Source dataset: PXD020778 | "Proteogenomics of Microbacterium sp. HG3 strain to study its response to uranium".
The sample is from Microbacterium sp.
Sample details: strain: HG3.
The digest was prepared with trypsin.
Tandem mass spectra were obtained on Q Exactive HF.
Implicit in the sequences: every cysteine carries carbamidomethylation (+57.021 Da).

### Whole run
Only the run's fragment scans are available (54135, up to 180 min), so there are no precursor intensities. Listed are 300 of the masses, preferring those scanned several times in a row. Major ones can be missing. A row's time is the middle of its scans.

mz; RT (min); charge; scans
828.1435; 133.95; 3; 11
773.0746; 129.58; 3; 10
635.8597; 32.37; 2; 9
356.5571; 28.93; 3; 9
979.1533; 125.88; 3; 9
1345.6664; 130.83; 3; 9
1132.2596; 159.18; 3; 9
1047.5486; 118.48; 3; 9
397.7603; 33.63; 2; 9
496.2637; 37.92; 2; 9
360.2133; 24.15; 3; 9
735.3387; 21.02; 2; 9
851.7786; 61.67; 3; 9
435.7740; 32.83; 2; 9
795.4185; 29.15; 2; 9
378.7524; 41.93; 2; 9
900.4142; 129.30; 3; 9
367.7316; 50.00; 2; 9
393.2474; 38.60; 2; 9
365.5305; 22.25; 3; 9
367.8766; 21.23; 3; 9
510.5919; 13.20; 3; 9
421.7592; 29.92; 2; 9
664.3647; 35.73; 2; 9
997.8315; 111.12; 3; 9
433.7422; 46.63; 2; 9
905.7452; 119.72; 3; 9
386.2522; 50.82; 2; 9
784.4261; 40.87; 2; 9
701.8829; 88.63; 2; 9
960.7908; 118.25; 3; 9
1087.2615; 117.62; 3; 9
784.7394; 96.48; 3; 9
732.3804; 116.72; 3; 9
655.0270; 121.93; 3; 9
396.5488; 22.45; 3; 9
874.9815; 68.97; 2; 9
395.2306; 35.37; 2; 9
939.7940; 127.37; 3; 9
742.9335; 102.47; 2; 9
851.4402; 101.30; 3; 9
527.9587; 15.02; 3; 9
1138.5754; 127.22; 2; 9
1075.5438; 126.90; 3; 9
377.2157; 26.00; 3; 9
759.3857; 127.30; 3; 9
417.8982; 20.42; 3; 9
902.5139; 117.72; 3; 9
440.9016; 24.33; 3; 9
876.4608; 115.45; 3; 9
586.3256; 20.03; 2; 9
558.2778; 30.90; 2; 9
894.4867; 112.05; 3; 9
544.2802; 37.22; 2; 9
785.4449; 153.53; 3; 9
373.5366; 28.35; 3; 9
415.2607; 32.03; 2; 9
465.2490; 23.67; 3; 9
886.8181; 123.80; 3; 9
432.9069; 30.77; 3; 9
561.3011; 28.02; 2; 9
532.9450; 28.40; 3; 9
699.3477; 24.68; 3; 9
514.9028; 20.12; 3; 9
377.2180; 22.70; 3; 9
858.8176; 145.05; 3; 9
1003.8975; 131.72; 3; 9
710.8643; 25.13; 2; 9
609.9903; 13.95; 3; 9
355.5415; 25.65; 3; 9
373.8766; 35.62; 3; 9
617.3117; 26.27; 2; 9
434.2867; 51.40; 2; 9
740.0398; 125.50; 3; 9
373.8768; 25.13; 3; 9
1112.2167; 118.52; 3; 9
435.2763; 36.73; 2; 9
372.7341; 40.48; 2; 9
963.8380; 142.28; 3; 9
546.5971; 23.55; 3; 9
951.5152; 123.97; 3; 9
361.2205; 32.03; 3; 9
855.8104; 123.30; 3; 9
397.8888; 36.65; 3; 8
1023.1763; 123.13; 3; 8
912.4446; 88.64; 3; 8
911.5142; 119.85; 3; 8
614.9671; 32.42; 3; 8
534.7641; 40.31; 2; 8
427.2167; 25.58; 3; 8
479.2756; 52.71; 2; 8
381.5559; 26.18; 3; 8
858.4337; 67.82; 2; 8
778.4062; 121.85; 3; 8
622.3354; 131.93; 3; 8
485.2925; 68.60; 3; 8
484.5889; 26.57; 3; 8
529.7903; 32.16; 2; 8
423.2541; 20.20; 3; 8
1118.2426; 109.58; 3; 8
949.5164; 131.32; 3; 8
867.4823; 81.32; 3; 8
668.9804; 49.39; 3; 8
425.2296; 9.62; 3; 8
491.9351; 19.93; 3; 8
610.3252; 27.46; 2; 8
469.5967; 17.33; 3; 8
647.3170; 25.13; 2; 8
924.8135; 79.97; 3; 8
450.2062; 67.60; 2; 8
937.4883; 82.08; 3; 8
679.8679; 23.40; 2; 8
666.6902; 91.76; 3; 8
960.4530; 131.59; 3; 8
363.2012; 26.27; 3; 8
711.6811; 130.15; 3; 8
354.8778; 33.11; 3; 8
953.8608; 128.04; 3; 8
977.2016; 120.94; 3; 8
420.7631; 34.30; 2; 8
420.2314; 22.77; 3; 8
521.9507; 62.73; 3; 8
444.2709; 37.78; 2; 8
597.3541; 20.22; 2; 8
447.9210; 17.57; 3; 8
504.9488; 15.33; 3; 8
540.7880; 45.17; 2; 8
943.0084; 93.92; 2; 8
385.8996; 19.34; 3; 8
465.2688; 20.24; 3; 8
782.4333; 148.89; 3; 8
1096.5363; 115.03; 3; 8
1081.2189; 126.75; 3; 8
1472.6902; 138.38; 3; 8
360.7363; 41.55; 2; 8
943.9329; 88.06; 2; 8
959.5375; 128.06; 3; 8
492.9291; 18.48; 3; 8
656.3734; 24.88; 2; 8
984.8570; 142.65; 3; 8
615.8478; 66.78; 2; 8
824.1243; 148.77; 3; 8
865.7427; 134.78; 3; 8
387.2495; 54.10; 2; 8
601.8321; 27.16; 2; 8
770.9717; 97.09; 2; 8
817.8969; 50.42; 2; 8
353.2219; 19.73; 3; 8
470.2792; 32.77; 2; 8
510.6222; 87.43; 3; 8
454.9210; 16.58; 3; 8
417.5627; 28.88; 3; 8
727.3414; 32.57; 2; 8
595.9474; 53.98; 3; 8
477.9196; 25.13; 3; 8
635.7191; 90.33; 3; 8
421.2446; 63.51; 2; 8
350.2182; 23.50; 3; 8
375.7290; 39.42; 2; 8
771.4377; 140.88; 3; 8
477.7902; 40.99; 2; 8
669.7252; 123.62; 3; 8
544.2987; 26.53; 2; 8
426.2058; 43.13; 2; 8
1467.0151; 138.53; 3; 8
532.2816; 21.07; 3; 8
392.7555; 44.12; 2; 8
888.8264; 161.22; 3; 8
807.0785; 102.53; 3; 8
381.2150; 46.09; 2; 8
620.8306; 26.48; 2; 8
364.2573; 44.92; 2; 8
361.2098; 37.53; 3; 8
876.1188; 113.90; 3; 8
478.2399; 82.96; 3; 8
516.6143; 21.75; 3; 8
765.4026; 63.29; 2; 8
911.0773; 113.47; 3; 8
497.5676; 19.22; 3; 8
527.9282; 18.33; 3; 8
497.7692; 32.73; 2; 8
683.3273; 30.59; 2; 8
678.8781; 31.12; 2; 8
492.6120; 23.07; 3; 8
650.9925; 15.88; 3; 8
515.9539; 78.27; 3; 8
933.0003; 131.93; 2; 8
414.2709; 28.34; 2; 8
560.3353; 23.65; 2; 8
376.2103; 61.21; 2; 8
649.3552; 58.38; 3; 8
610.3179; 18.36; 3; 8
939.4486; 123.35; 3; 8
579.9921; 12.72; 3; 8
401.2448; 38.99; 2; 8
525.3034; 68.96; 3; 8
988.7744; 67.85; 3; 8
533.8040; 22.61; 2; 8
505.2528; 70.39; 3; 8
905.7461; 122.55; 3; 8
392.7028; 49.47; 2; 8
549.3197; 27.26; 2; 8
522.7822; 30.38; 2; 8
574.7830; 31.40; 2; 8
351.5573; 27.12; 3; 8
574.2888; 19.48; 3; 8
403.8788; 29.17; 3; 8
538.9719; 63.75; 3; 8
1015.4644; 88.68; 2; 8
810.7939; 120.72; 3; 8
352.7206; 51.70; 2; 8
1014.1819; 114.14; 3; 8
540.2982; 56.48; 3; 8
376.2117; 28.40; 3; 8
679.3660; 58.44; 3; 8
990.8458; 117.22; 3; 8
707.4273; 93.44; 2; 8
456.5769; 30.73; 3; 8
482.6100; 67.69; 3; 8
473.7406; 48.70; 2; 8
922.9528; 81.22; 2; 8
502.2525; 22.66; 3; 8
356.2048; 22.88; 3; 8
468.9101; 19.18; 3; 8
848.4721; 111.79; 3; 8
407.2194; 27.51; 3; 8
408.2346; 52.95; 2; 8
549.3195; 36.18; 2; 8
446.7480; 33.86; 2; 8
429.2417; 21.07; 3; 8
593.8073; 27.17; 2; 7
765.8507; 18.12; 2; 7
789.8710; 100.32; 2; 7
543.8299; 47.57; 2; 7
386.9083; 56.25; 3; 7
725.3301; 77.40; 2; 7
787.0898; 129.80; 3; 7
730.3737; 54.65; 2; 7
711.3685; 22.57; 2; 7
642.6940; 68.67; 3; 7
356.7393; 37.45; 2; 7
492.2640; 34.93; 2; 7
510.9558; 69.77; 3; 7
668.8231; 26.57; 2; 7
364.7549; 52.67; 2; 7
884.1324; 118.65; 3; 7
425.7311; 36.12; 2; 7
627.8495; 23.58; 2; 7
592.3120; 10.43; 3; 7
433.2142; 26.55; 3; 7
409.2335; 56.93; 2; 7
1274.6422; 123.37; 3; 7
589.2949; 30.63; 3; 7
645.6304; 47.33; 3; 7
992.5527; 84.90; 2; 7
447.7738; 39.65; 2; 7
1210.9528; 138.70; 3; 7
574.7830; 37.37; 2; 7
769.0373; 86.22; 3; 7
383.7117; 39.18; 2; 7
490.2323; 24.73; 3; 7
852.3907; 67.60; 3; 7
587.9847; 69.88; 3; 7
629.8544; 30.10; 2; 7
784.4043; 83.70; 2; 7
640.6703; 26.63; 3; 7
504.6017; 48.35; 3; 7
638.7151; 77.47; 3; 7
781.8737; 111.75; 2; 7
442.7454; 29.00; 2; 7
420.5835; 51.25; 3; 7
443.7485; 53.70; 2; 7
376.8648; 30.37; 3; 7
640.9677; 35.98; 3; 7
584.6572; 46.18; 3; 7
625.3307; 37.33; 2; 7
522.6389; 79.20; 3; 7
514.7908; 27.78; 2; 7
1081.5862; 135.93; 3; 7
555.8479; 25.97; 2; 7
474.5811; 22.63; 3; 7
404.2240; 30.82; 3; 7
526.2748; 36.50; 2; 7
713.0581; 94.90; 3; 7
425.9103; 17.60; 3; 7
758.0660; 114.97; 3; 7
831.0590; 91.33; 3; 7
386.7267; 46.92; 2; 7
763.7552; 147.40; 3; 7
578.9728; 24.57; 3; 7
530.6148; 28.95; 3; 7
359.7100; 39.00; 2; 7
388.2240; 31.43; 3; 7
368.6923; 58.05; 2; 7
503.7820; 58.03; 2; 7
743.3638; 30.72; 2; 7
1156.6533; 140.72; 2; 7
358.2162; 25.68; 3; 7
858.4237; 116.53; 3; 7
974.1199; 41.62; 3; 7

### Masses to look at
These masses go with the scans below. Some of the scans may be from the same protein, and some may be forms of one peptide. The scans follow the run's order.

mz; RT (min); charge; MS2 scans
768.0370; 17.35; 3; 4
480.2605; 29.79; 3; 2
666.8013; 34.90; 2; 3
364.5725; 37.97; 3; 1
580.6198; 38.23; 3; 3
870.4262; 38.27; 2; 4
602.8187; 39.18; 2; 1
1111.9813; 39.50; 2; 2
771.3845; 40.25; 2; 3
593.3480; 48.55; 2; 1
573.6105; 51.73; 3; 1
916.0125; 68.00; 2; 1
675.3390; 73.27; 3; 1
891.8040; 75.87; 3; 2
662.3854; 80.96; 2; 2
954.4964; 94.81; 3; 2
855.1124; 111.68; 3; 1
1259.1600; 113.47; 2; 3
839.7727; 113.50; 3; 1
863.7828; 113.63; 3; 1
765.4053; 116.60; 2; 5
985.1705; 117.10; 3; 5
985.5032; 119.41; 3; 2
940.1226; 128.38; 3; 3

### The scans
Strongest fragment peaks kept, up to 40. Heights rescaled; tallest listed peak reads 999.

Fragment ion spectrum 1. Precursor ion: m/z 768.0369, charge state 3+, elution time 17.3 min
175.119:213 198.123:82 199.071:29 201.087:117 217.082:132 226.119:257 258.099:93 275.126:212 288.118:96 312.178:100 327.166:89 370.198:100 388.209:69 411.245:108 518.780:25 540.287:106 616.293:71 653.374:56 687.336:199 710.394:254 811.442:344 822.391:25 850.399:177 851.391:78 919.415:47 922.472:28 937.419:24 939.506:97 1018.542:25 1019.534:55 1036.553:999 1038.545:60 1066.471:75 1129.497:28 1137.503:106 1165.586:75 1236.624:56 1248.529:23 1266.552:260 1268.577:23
Putative peptide: HHIGGNAYSEAEPQTGIEVHR
How sure: secure
Ions assigned: 1036.55: y9 | 811.44: y7 | 1266.55: b12 | 226.12: PQ internal | 710.39: y6 | 175.12: y1 | 275.13: b2 | 687.34: b7 | 850.40: b8 | 217.08: SE internal | 201.09: EA internal | 411.25: y3 | 1137.50: b11 | 540.29: y4 | 370.20: b3-H2O | 312.18: y2 | 939.51: y8 | 288.12: SEA internal | 327.17: PQT internal | 198.12: PQ-CO internal | 1165.59: y10 | 1066.47: b10 | 616.29: b6 | 388.21: b3 | 653.37: y5 | 1236.62: y11 | 1019.53: y9-NH3 | 919.42: b9-H2O | 199.07: SE-H2O internal | 922.47: y8-NH3 | 518.78: y9^2 | 1018.54: y9-H2O | 937.42: b9 | 1248.53: b12-H2O

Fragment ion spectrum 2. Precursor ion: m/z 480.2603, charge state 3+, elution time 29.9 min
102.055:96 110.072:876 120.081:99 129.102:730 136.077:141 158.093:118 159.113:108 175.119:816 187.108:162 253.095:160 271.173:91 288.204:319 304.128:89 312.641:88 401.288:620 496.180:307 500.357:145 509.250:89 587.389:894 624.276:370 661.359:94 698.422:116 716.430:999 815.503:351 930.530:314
Putative peptide: KGADHDVESVLLR
How sure: secure
Ions assigned: 716.43: y6 | 587.39: y5 | 110.07: H immonium | 175.12: y1 | 401.29: y3 | 624.28: b6 | 815.50: y7 | 288.20: y2 | 930.53: y8 | 187.11: SV internal | 253.10: DH internal | 500.36: y4 | 158.09: y1-NH3 | 698.42: y6-H2O | 159.11: SV-CO internal | 120.08: b3-H2O^2 | 102.06: E immonium | 509.25: b5 | 304.13: b6-NH3^2 | 312.64: b6^2

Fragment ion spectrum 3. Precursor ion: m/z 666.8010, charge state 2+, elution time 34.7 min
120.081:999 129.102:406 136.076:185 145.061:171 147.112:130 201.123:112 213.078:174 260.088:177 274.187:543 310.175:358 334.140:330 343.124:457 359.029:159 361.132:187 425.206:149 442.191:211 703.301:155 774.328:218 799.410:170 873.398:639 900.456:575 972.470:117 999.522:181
Putative peptide: SGDTVVAYDDYK
How sure: secure
Ions assigned: 873.40: y7 | 343.12: b4-H2O | 129.10: y1-H2O | 310.18: y2 | 774.33: y6 | 442.19: b5-H2O | 361.13: b4 | 136.08: Y immonium | 260.09: b3 | 145.06: b2 | 703.30: y5 | 425.21: y3 | 147.11: y1 | 972.47: y8 | 201.12: TV internal

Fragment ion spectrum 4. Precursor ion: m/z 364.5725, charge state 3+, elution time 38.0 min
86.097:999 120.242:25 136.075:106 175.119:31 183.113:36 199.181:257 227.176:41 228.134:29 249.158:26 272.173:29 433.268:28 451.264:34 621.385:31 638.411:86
Putative peptide: LLLNPIRPR
How sure: secure
Ions assigned: 86.10: L/I immonium | 199.18: a2 | 638.41: y5 | 227.18: b2 | 621.39: y5-NH3 | 175.12: y1 | 228.13: LN internal | 272.17: y2 | 433.27: y7^2

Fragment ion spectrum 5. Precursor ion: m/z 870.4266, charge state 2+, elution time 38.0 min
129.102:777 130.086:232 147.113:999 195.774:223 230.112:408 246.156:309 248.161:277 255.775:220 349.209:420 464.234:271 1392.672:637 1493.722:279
Putative peptide: TQSIADREIFDDTTK
How sure: probable
Ions assigned: 147.11: y1 | 129.10: y1-H2O | 349.21: y3 | 230.11: b2 | 1493.72: y13-NH3 | 248.16: y2 | 464.23: y4 | 130.09: y1-NH3

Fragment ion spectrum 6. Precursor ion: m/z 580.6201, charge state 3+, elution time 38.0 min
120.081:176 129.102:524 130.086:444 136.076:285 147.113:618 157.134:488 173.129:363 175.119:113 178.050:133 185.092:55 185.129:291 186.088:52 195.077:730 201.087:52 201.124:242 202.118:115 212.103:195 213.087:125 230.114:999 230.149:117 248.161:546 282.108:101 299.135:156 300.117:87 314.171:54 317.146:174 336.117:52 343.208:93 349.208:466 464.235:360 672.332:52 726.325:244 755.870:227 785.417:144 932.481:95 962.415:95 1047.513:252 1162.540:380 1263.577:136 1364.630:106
Same neutral mass as scan 5, in a different charge state and at about the same time. Recurring here: scan 5's b2, y1, y2, y3 and y4.
Putative peptide: TQSIADREIFDDTTK
How sure: secure
Ions assigned: 230.11: b2 | 147.11: y1 | 248.16: y2 | 129.10: y1-H2O | 157.13: IA-CO internal | 349.21: y3 | 130.09: y1-NH3 | 173.13: SI-CO internal | 464.24: y4 | 185.13: IA internal | 726.33: y6 | 201.12: SI internal | 755.87: y13^2 | 212.10: b2-H2O | 120.08: F immonium | 317.15: b3 | 299.14: b3-H2O | 213.09: b2-NH3 | 230.15: y2-H2O | 202.12: a2 | 300.12: b3-NH3

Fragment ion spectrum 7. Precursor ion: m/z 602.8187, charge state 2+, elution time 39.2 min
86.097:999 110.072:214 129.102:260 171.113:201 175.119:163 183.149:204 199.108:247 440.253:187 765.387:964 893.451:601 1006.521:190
Putative peptide: TPLQGFTSTPR
How sure: probable
Ions assigned: 86.10: L/I immonium | 765.39: y7 | 893.45: y8 | 199.11: b2 | 171.11: a2 | 1006.52: y9 | 440.25: b4 | 175.12: y1

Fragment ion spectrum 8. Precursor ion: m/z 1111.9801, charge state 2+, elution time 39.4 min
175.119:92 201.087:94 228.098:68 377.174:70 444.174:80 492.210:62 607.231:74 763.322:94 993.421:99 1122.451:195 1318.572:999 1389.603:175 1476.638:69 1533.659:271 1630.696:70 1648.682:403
Putative peptide: SSAESIDGSAPVETEGVDDSDR
How sure: secure
Ions assigned: 1318.57: y12 | 1648.68: y16 | 1533.66: y15 | 1122.45: y10 | 1389.60: y13 | 993.42: y9 | 763.32: y7 | 201.09: AE internal | 175.12: y1 | 444.17: b5-H2O | 607.23: y5 | 1630.70: y16-H2O | 377.17: y3 | 1476.64: y14 | 228.10: b3-H2O | 492.21: y4

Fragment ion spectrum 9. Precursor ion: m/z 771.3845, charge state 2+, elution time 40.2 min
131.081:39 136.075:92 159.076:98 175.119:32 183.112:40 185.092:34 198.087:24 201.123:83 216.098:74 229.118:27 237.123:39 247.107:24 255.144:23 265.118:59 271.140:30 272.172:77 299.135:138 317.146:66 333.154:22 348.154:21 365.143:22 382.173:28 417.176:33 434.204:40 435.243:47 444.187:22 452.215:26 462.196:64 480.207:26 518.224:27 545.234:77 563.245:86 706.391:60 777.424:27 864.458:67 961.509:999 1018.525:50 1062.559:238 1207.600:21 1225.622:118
Putative peptide: TGGTYTPSAGTIYPR
How sure: secure
Ions assigned: 961.51: y9 | 1062.56: y10 | 299.14: b4-H2O | 1225.62: y11 | 159.08: b2 | 136.08: Y immonium | 563.25: b6-H2O | 272.17: y2 | 216.10: b3 | 864.46: y8 | 317.15: b4 | 462.20: b5-H2O | 706.39: y6 | 265.12: TY internal | 237.12: TY-CO internal | 131.08: a2 | 185.09: PS internal | 175.12: y1 | 777.42: y7 | 480.21: b5 | 452.22: a5 | 198.09: b3-H2O | 247.11: TY-H2O internal | 255.14: y2-NH3 | 1207.60: y11-H2O

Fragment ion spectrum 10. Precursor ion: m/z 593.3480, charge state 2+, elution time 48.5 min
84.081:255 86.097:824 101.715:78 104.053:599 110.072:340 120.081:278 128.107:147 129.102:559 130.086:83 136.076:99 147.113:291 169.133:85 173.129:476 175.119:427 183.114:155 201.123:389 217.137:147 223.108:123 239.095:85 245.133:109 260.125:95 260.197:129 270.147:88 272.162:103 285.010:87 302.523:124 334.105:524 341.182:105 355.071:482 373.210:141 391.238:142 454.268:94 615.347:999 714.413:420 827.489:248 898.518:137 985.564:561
Putative peptide: VTSALVPLTER
How sure: secure
Ions assigned: 615.35: y5 | 86.10: L/I immonium | 985.56: y9 | 173.13: a2 | 175.12: y1 | 714.41: y6 | 201.12: b2 | 827.49: y7 | 183.11: b2-H2O | 373.21: TSAL internal | 898.52: y8 | 341.18: b4-H2O | 272.16: SAL internal | 260.13: TSA internal | 454.27: b5-H2O | 270.15: b3-H2O

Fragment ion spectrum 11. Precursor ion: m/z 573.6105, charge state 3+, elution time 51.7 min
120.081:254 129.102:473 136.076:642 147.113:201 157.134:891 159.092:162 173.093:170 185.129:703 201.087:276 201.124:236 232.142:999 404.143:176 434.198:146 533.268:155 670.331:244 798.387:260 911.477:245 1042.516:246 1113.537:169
Putative peptide: IAEEYAMLQHVSDGR
How sure: secure
Ions assigned: 232.14: y2 | 157.13: a2 | 185.13: b2 | 136.08: Y immonium | 201.09: AE internal | 798.39: y7 | 1042.52: y9 | 911.48: y8 | 670.33: y6 | 173.09: AE-CO internal | 1113.54: y10 | 533.27: y5 | 434.20: y4

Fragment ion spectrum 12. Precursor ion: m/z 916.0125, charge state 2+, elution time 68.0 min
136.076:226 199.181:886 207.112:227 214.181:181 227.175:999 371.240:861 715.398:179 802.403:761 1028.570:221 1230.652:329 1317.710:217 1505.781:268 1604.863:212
Putative peptide: LIVSTSTTLITTNDPVR
How sure: probable
Ions assigned: 227.18: b2 | 199.18: a2 | 371.24: y3 | 802.40: y7 | 1230.65: y11 | 1505.78: y14 | 1028.57: y9 | 1317.71: y12 | 1604.86: y15

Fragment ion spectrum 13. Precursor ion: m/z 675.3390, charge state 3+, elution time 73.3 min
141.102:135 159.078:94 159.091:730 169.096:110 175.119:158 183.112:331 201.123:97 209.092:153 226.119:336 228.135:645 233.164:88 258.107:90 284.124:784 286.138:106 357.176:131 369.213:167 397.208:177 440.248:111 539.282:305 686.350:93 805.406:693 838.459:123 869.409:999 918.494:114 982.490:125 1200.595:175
Putative peptide: AGVEPADIAAFIPHQANM[Oxidation]R
How sure: probable
Ions assigned: 869.41: y7 | 284.12: PAD internal | 805.41: y7-CH4SO | 228.14: b3 | 539.28: PADIAA internal | 397.21: VEPA internal | 1200.60: y10 | 175.12: y1 | 357.18: b4 | 982.49: y8 | 918.49: y8-CH4SO | 286.14: GVE internal | 686.35: b14-H2O^2

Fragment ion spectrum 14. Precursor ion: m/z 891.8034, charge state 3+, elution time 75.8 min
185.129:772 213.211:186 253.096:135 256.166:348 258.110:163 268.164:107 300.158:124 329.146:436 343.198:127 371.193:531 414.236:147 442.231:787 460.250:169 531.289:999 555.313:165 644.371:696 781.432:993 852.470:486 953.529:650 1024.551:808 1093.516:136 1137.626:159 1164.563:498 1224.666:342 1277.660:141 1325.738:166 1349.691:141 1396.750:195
Putative peptide: AIADAIAQHDSALATSLATAHIAGVER
How sure: secure
Ions assigned: 531.29: y5 | 781.43: y7 | 1024.55: y10 | 442.23: b5 | 185.13: b2 | 644.37: y6 | 953.53: y9 | 371.19: b4 | 1164.56: b12 | 852.47: y8 | 256.17: b3 | 1224.67: y12 | 1396.75: y14 | 460.25: y4 | 1325.74: y13 | 555.31: b6 | 258.11: ADA internal | 1137.63: y11 | 414.24: a5 | 1277.66: b13 | 1093.52: b11 | 253.10: HD internal | 343.20: a4 | 300.16: IAD internal

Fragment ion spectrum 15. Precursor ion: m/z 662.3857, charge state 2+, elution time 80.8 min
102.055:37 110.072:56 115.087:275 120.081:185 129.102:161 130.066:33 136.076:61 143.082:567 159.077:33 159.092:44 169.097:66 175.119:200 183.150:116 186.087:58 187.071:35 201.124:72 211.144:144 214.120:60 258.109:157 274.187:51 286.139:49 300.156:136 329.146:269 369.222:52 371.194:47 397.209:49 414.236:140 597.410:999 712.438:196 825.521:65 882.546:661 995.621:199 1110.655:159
Putative peptide: AAADLGLDPLIVR
How sure: secure
Ions assigned: 597.41: y5 | 882.55: y8 | 143.08: b2 | 115.09: a2 | 329.15: b4 | 175.12: y1 | 995.62: y9 | 712.44: y6 | 1110.66: y10 | 258.11: AAD internal | 211.14: PL internal | 300.16: ADL internal | 183.15: PL-CO internal | 825.52: y7 | 214.12: b3 | 274.19: y2 | 286.14: DLG internal | 371.19: AADL internal | 187.07: AD internal | 159.08: AD-CO internal

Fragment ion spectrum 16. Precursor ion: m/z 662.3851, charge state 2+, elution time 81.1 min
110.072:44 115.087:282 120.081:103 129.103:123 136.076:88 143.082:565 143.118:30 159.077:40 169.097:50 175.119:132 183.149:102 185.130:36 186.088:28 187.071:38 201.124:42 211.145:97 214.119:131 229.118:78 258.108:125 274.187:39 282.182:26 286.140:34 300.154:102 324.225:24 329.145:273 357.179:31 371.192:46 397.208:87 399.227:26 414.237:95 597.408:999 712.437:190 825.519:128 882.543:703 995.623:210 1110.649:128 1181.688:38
The same precursor as scan 15 and at about the same time. The peaks in common include scan 15's y1, y2, y5, y6, y7, y8, y9 and y10.
Putative peptide: AAADLGLDPLIVR
How sure: secure
Ions assigned: 597.41: y5 | 882.54: y8 | 143.08: b2 | 115.09: a2 | 329.15: b4 | 995.62: y9 | 712.44: y6 | 175.12: y1 | 214.12: b3 | 1110.65: y10 | 825.52: y7 | 258.11: AAD internal | 300.15: ADL internal | 183.15: PL-CO internal | 211.15: PL internal | 229.12: DL internal | 371.19: AADL internal | 201.12: DL-CO internal | 159.08: AD-CO internal | 274.19: y2 | 187.07: AD internal | 1181.69: y11 | 286.14: DLG internal | 357.18: ADLG internal | 399.23: DLGL internal

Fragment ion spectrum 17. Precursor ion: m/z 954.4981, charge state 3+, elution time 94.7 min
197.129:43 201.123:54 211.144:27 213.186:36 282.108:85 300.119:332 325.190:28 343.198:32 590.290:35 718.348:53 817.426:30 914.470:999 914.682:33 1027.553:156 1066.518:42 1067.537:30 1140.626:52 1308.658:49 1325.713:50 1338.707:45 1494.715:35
Putative peptide: LDPSDPEELRAAIEGGALLPVQSEAQR
How sure: probable
Ions assigned: 914.47: y8 | 300.12: DPS internal | 1027.55: y9 | 282.11: DPS-H2O internal | 201.12: a2 | 718.35: y6 | 1325.71: y13 | 1308.66: y25-NH3^2 | 197.13: PV internal | 590.29: y5 | 325.19: PVQ internal | 211.14: LP internal

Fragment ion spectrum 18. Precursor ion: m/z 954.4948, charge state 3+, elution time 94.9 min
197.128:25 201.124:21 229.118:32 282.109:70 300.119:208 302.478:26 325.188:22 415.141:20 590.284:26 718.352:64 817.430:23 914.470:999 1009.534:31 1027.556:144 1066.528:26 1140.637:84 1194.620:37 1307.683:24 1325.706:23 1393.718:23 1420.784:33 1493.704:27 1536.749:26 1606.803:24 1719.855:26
The same precursor as scan 17 and at about the same time. Shared peaks include scan 17's y5, y6, y8, y9 and y13.
Putative peptide: LDPSDPEELRAAIEGGALLPVQSEAQR
How sure: probable
Ions assigned: 914.47: y8 | 300.12: DPS internal | 1027.56: y9 | 1140.64: y10 | 282.11: DPS-H2O internal | 718.35: y6 | 229.12: b2 | 1009.53: y9-H2O | 590.28: y5 | 1536.75: b14 | 197.13: PV internal | 1307.68: y13-H2O | 1325.71: y13 | 817.43: y7 | 325.19: PVQ internal | 201.12: a2

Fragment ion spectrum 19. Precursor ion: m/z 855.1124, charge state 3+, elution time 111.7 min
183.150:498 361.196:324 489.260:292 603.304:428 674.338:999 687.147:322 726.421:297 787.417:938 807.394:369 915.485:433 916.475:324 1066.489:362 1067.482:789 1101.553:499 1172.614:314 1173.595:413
Putative peptide: no peptide assigned
Seems to contain ions of: LVDEAHAAMAGPLLAWQLANQWR, 3+, precursor 854.44. Ions: 361.20: y2 | 489.26: y3 | 603.30: y4 | 674.34: y5 | 787.42: y6 | 807.39: b8 | 915.49: y7 | 1101.55: y8

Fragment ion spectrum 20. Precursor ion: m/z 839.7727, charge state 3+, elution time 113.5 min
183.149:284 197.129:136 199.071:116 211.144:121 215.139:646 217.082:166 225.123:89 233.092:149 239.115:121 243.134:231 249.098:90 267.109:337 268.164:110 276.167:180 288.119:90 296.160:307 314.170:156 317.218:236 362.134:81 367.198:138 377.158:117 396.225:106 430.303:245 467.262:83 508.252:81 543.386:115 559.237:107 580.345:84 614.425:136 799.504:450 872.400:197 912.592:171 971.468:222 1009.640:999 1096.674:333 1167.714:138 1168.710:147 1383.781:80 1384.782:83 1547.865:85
Putative peptide: EIAAGSDLDVYSEASPLGQAILGLK
How sure: secure
Ions assigned: 1009.64: y10 | 215.14: a2 | 799.50: y8 | 1096.67: y11 | 296.16: b3-H2O | 183.15: PL-CO internal | 430.30: y4 | 317.22: y3 | 243.13: b2 | 971.47: b10 | 872.40: b9 | 912.59: y9 | 217.08: SE internal | 314.17: b3 | 1168.71: y12 13C | 367.20: b4-H2O | 1167.71: y12 | 614.43: y6 | 211.14: PL internal | 199.07: SE-H2O internal | 543.39: y5 | 268.16: PLG internal | 396.23: PLGQ internal | 288.12: SEA internal | 225.12: b2-H2O | 580.35: PLGQAI internal | 467.26: PLGQA internal | 1384.78: y14 13C | 1383.78: y14

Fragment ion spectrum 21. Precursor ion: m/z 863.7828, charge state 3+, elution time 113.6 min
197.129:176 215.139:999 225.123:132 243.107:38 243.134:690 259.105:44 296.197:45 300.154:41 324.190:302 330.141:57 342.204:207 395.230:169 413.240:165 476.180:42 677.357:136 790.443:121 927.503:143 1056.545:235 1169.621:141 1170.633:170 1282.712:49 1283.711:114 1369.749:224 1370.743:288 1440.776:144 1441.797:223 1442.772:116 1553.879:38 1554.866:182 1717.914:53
Putative peptide: EIVAMSGNAYLASLIEHLSSQTVR
How sure: secure
Ions assigned: 215.14: a2 | 243.13: b2 | 324.19: b3-H2O | 1370.74: y12 13C | 1056.55: y9 | 1369.75: y12 | 342.20: b3 | 1170.63: y10 13C | 395.23: b4-H2O | 413.24: b4 | 1440.78: y13 | 927.50: y8 | 1169.62: y10 | 677.36: y6 | 225.12: b2-H2O | 790.44: y7 | 330.14: SGNA internal | 1282.71: y11 | 259.11: SGN internal | 243.11: GNA internal | 1553.88: y14

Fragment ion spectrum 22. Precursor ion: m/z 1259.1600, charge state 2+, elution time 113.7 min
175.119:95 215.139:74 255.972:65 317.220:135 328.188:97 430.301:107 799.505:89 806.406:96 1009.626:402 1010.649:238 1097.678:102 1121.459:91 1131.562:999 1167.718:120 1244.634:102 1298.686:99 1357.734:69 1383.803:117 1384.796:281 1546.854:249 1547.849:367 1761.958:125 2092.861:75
Same neutral mass as scan 20, in a different charge state and at about the same time. The peaks in common include that scan's y3, y4, y8, y10, y12 and y14.
Putative peptide: EIAAGSDLDVYSEASPLGQAILGLK
How sure: probable
Ions assigned: 1009.63: y10 | 1547.85: y15 13C | 1546.85: y15 | 317.22: y3 | 1167.72: y12 | 1383.80: y14 | 430.30: y4 | 328.19: LDV internal | 799.51: y8 | 215.14: a2

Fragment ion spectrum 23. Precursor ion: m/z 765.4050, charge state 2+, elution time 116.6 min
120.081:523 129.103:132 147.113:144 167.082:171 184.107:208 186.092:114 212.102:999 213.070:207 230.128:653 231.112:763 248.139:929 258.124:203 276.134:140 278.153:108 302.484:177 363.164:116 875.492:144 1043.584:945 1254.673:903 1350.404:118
Putative peptide: QFPNPAELLELMK
How sure: probable
Ions assigned: 212.10: PN internal | 1043.58: y9 | 248.14: a2 | 1254.67: y11 | 120.08: F immonium | 184.11: PN-CO internal | 258.12: b2-H2O | 147.11: y1 | 875.49: y7 | 276.13: b2 | 129.10: y1-H2O | 278.15: y2

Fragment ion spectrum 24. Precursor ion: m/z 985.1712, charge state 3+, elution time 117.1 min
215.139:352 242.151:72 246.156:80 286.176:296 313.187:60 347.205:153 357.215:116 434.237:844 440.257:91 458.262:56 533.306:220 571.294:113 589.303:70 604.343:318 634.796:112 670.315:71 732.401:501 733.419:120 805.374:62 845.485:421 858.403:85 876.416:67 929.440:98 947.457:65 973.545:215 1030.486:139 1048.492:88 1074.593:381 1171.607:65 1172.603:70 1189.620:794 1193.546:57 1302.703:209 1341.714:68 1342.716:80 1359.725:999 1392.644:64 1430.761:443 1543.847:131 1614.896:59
Putative peptide: TLAATMTDAATYGAALAGIDTQIQAVSTAR
How sure: secure
Ions assigned: 1359.73: y13 | 434.24: y4 | 1189.62: y11 | 732.40: y7 | 1430.76: y14 | 845.49: y8 | 1074.59: y10 | 215.14: b2 | 604.34: y6 | 286.18: b3 | 533.31: y5 | 973.55: y9 | 1302.70: y12 | 347.21: y3 | 1030.49: b11-H2O | 1543.85: y15 | 357.22: b4 | 571.29: b6-H2O | 929.44: b10-H2O | 1048.49: b11 | 858.40: b9-H2O | 1342.72: y13-H2O 13C | 246.16: y2 | 242.15: QI internal | 1172.60: y11-NH3 | 589.30: b6 | 1341.71: y13-H2O | 876.42: b9 | 947.46: b10 | 1171.61: y11-H2O | 1392.64: b15-H2O | 805.37: b8 | 313.19: IQA internal | 1614.90: y16 | 1193.55: b12-H2O | 458.26: b5

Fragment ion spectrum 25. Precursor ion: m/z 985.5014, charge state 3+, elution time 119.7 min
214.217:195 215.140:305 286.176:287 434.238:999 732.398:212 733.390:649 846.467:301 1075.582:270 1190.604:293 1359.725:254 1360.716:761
Against scan 24, this peptide measures about 0.99 Da heavier. The peaks in common include that scan's b2, b3 and y4. Shifted by that mass: scan 24's y7 to 733.39, y8 to 846.47, y10 to 1075.58, y11 to 1190.60, y13 to 1360.72.
Putative peptide: TLAATMTDAATYGAALAGIDTQIQ[Deamidated]AVSTAR
How sure: probable
Ions assigned: 434.24: y4 | 1360.72: y13 | 733.39: y7 | 215.14: b2 | 846.47: y8 | 1190.60: y11 | 286.18: b3 | 1075.58: y10

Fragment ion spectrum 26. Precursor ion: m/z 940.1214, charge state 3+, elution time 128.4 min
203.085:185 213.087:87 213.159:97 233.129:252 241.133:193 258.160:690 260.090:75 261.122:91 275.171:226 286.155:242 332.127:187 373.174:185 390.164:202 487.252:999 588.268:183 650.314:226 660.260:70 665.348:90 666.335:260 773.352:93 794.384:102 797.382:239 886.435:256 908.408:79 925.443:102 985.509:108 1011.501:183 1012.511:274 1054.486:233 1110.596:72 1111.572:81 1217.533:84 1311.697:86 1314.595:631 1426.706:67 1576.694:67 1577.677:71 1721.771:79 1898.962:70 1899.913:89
Putative peptide: AMEAADALLVLGSDFPYEQFYPDGAK
How sure: probable
Ions assigned: 487.25: y5 | 1314.60: y11 | 886.44: b9 | 233.13: PY-CO internal | 797.38: y7 | 1054.49: y9 | 275.17: y3 | 650.31: y6 | 390.16: PYE internal | 332.13: b3 | 373.17: y4-NH3 | 203.09: b2 | 985.51: b10 | 925.44: y8 | 213.16: LV internal | 773.35: b8 | 261.12: PY internal | 213.09: PD internal | 1217.53: y10 | 908.41: y8-NH3 | 260.09: GSD internal | 660.26: b7 | 1576.69: y13

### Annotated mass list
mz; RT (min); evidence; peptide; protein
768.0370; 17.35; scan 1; HHIGGNAYSEAEPQTGIEVHR; -
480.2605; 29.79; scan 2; KGADHDVESVLLR; -
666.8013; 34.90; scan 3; SGDTVVAYDDYK; -
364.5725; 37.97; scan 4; LLLNPIRPR; -
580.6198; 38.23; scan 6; TQSIADREIFDDTTK; -
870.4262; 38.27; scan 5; TQSIADREIFDDTTK; -
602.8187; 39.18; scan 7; TPLQGFTSTPR; LLM class flavin-dependent oxidoreductase (A0AAD3X4C8)
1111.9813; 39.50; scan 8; SSAESIDGSAPVETEGVDDSDR; -
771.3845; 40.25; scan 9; TGGTYTPSAGTIYPR; PadR family transcriptional regulator (A0AAD3X0V7)
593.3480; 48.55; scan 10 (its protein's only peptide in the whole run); VTSALVPLTER; Metalloregulator ArsR/SmtB family transcription factor (A0AAJ5VBU0) (rests on one peptide)
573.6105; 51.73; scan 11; IAEEYAMLQHVSDGR; LLM class flavin-dependent oxidoreductase (A0AAD3X4C8)
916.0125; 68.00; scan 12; LIVSTSTTLITTNDPVR; LLM class flavin-dependent oxidoreductase (A0AAD3X4C8)
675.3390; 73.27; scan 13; AGVEPADIAAFIPHQANM[Oxidation]R; -
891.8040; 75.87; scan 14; AIADAIAQHDSALATSLATAHIAGVER; FadR family transcriptional regulator (A0ACD4B4R3)
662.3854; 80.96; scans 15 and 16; AAADLGLDPLIVR; -
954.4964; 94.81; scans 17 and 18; LDPSDPEELRAAIEGGALLPVQSEAQR; -
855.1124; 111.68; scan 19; unknown; -
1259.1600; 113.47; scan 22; EIAAGSDLDVYSEASPLGQAILGLK; greA
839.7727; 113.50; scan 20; EIAAGSDLDVYSEASPLGQAILGLK; greA
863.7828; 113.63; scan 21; EIVAMSGNAYLASLIEHLSSQTVR; FadR family transcriptional regulator (A0ACD4B4R3)
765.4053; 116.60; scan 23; QFPNPAELLELMK; -
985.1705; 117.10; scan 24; TLAATMTDAATYGAALAGIDTQIQAVSTAR; -
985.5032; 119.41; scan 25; TLAATMTDAATYGAALAGIDTQIQ[Deamidated]AVSTAR; -
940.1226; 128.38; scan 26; AMEAADALLVLGSDFPYEQFYPDGAK; -

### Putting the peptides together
- Scans 7, 11 and 12: 3 peptides of LLM class flavin-dependent oxidoreductase (F6W70_06900, A0AAD3X4C8, Microbacterium maritypicum). These scans cover residues 83-114 and 166-176 of its 408 residues.
- Scans 14 and 21: 2 peptides of FadR family transcriptional regulator (NMQ05_16090, A0ACD4B4R3, Microbacterium maritypicum). These scans cover residues 146-169 and 191-217 of its 225 residues.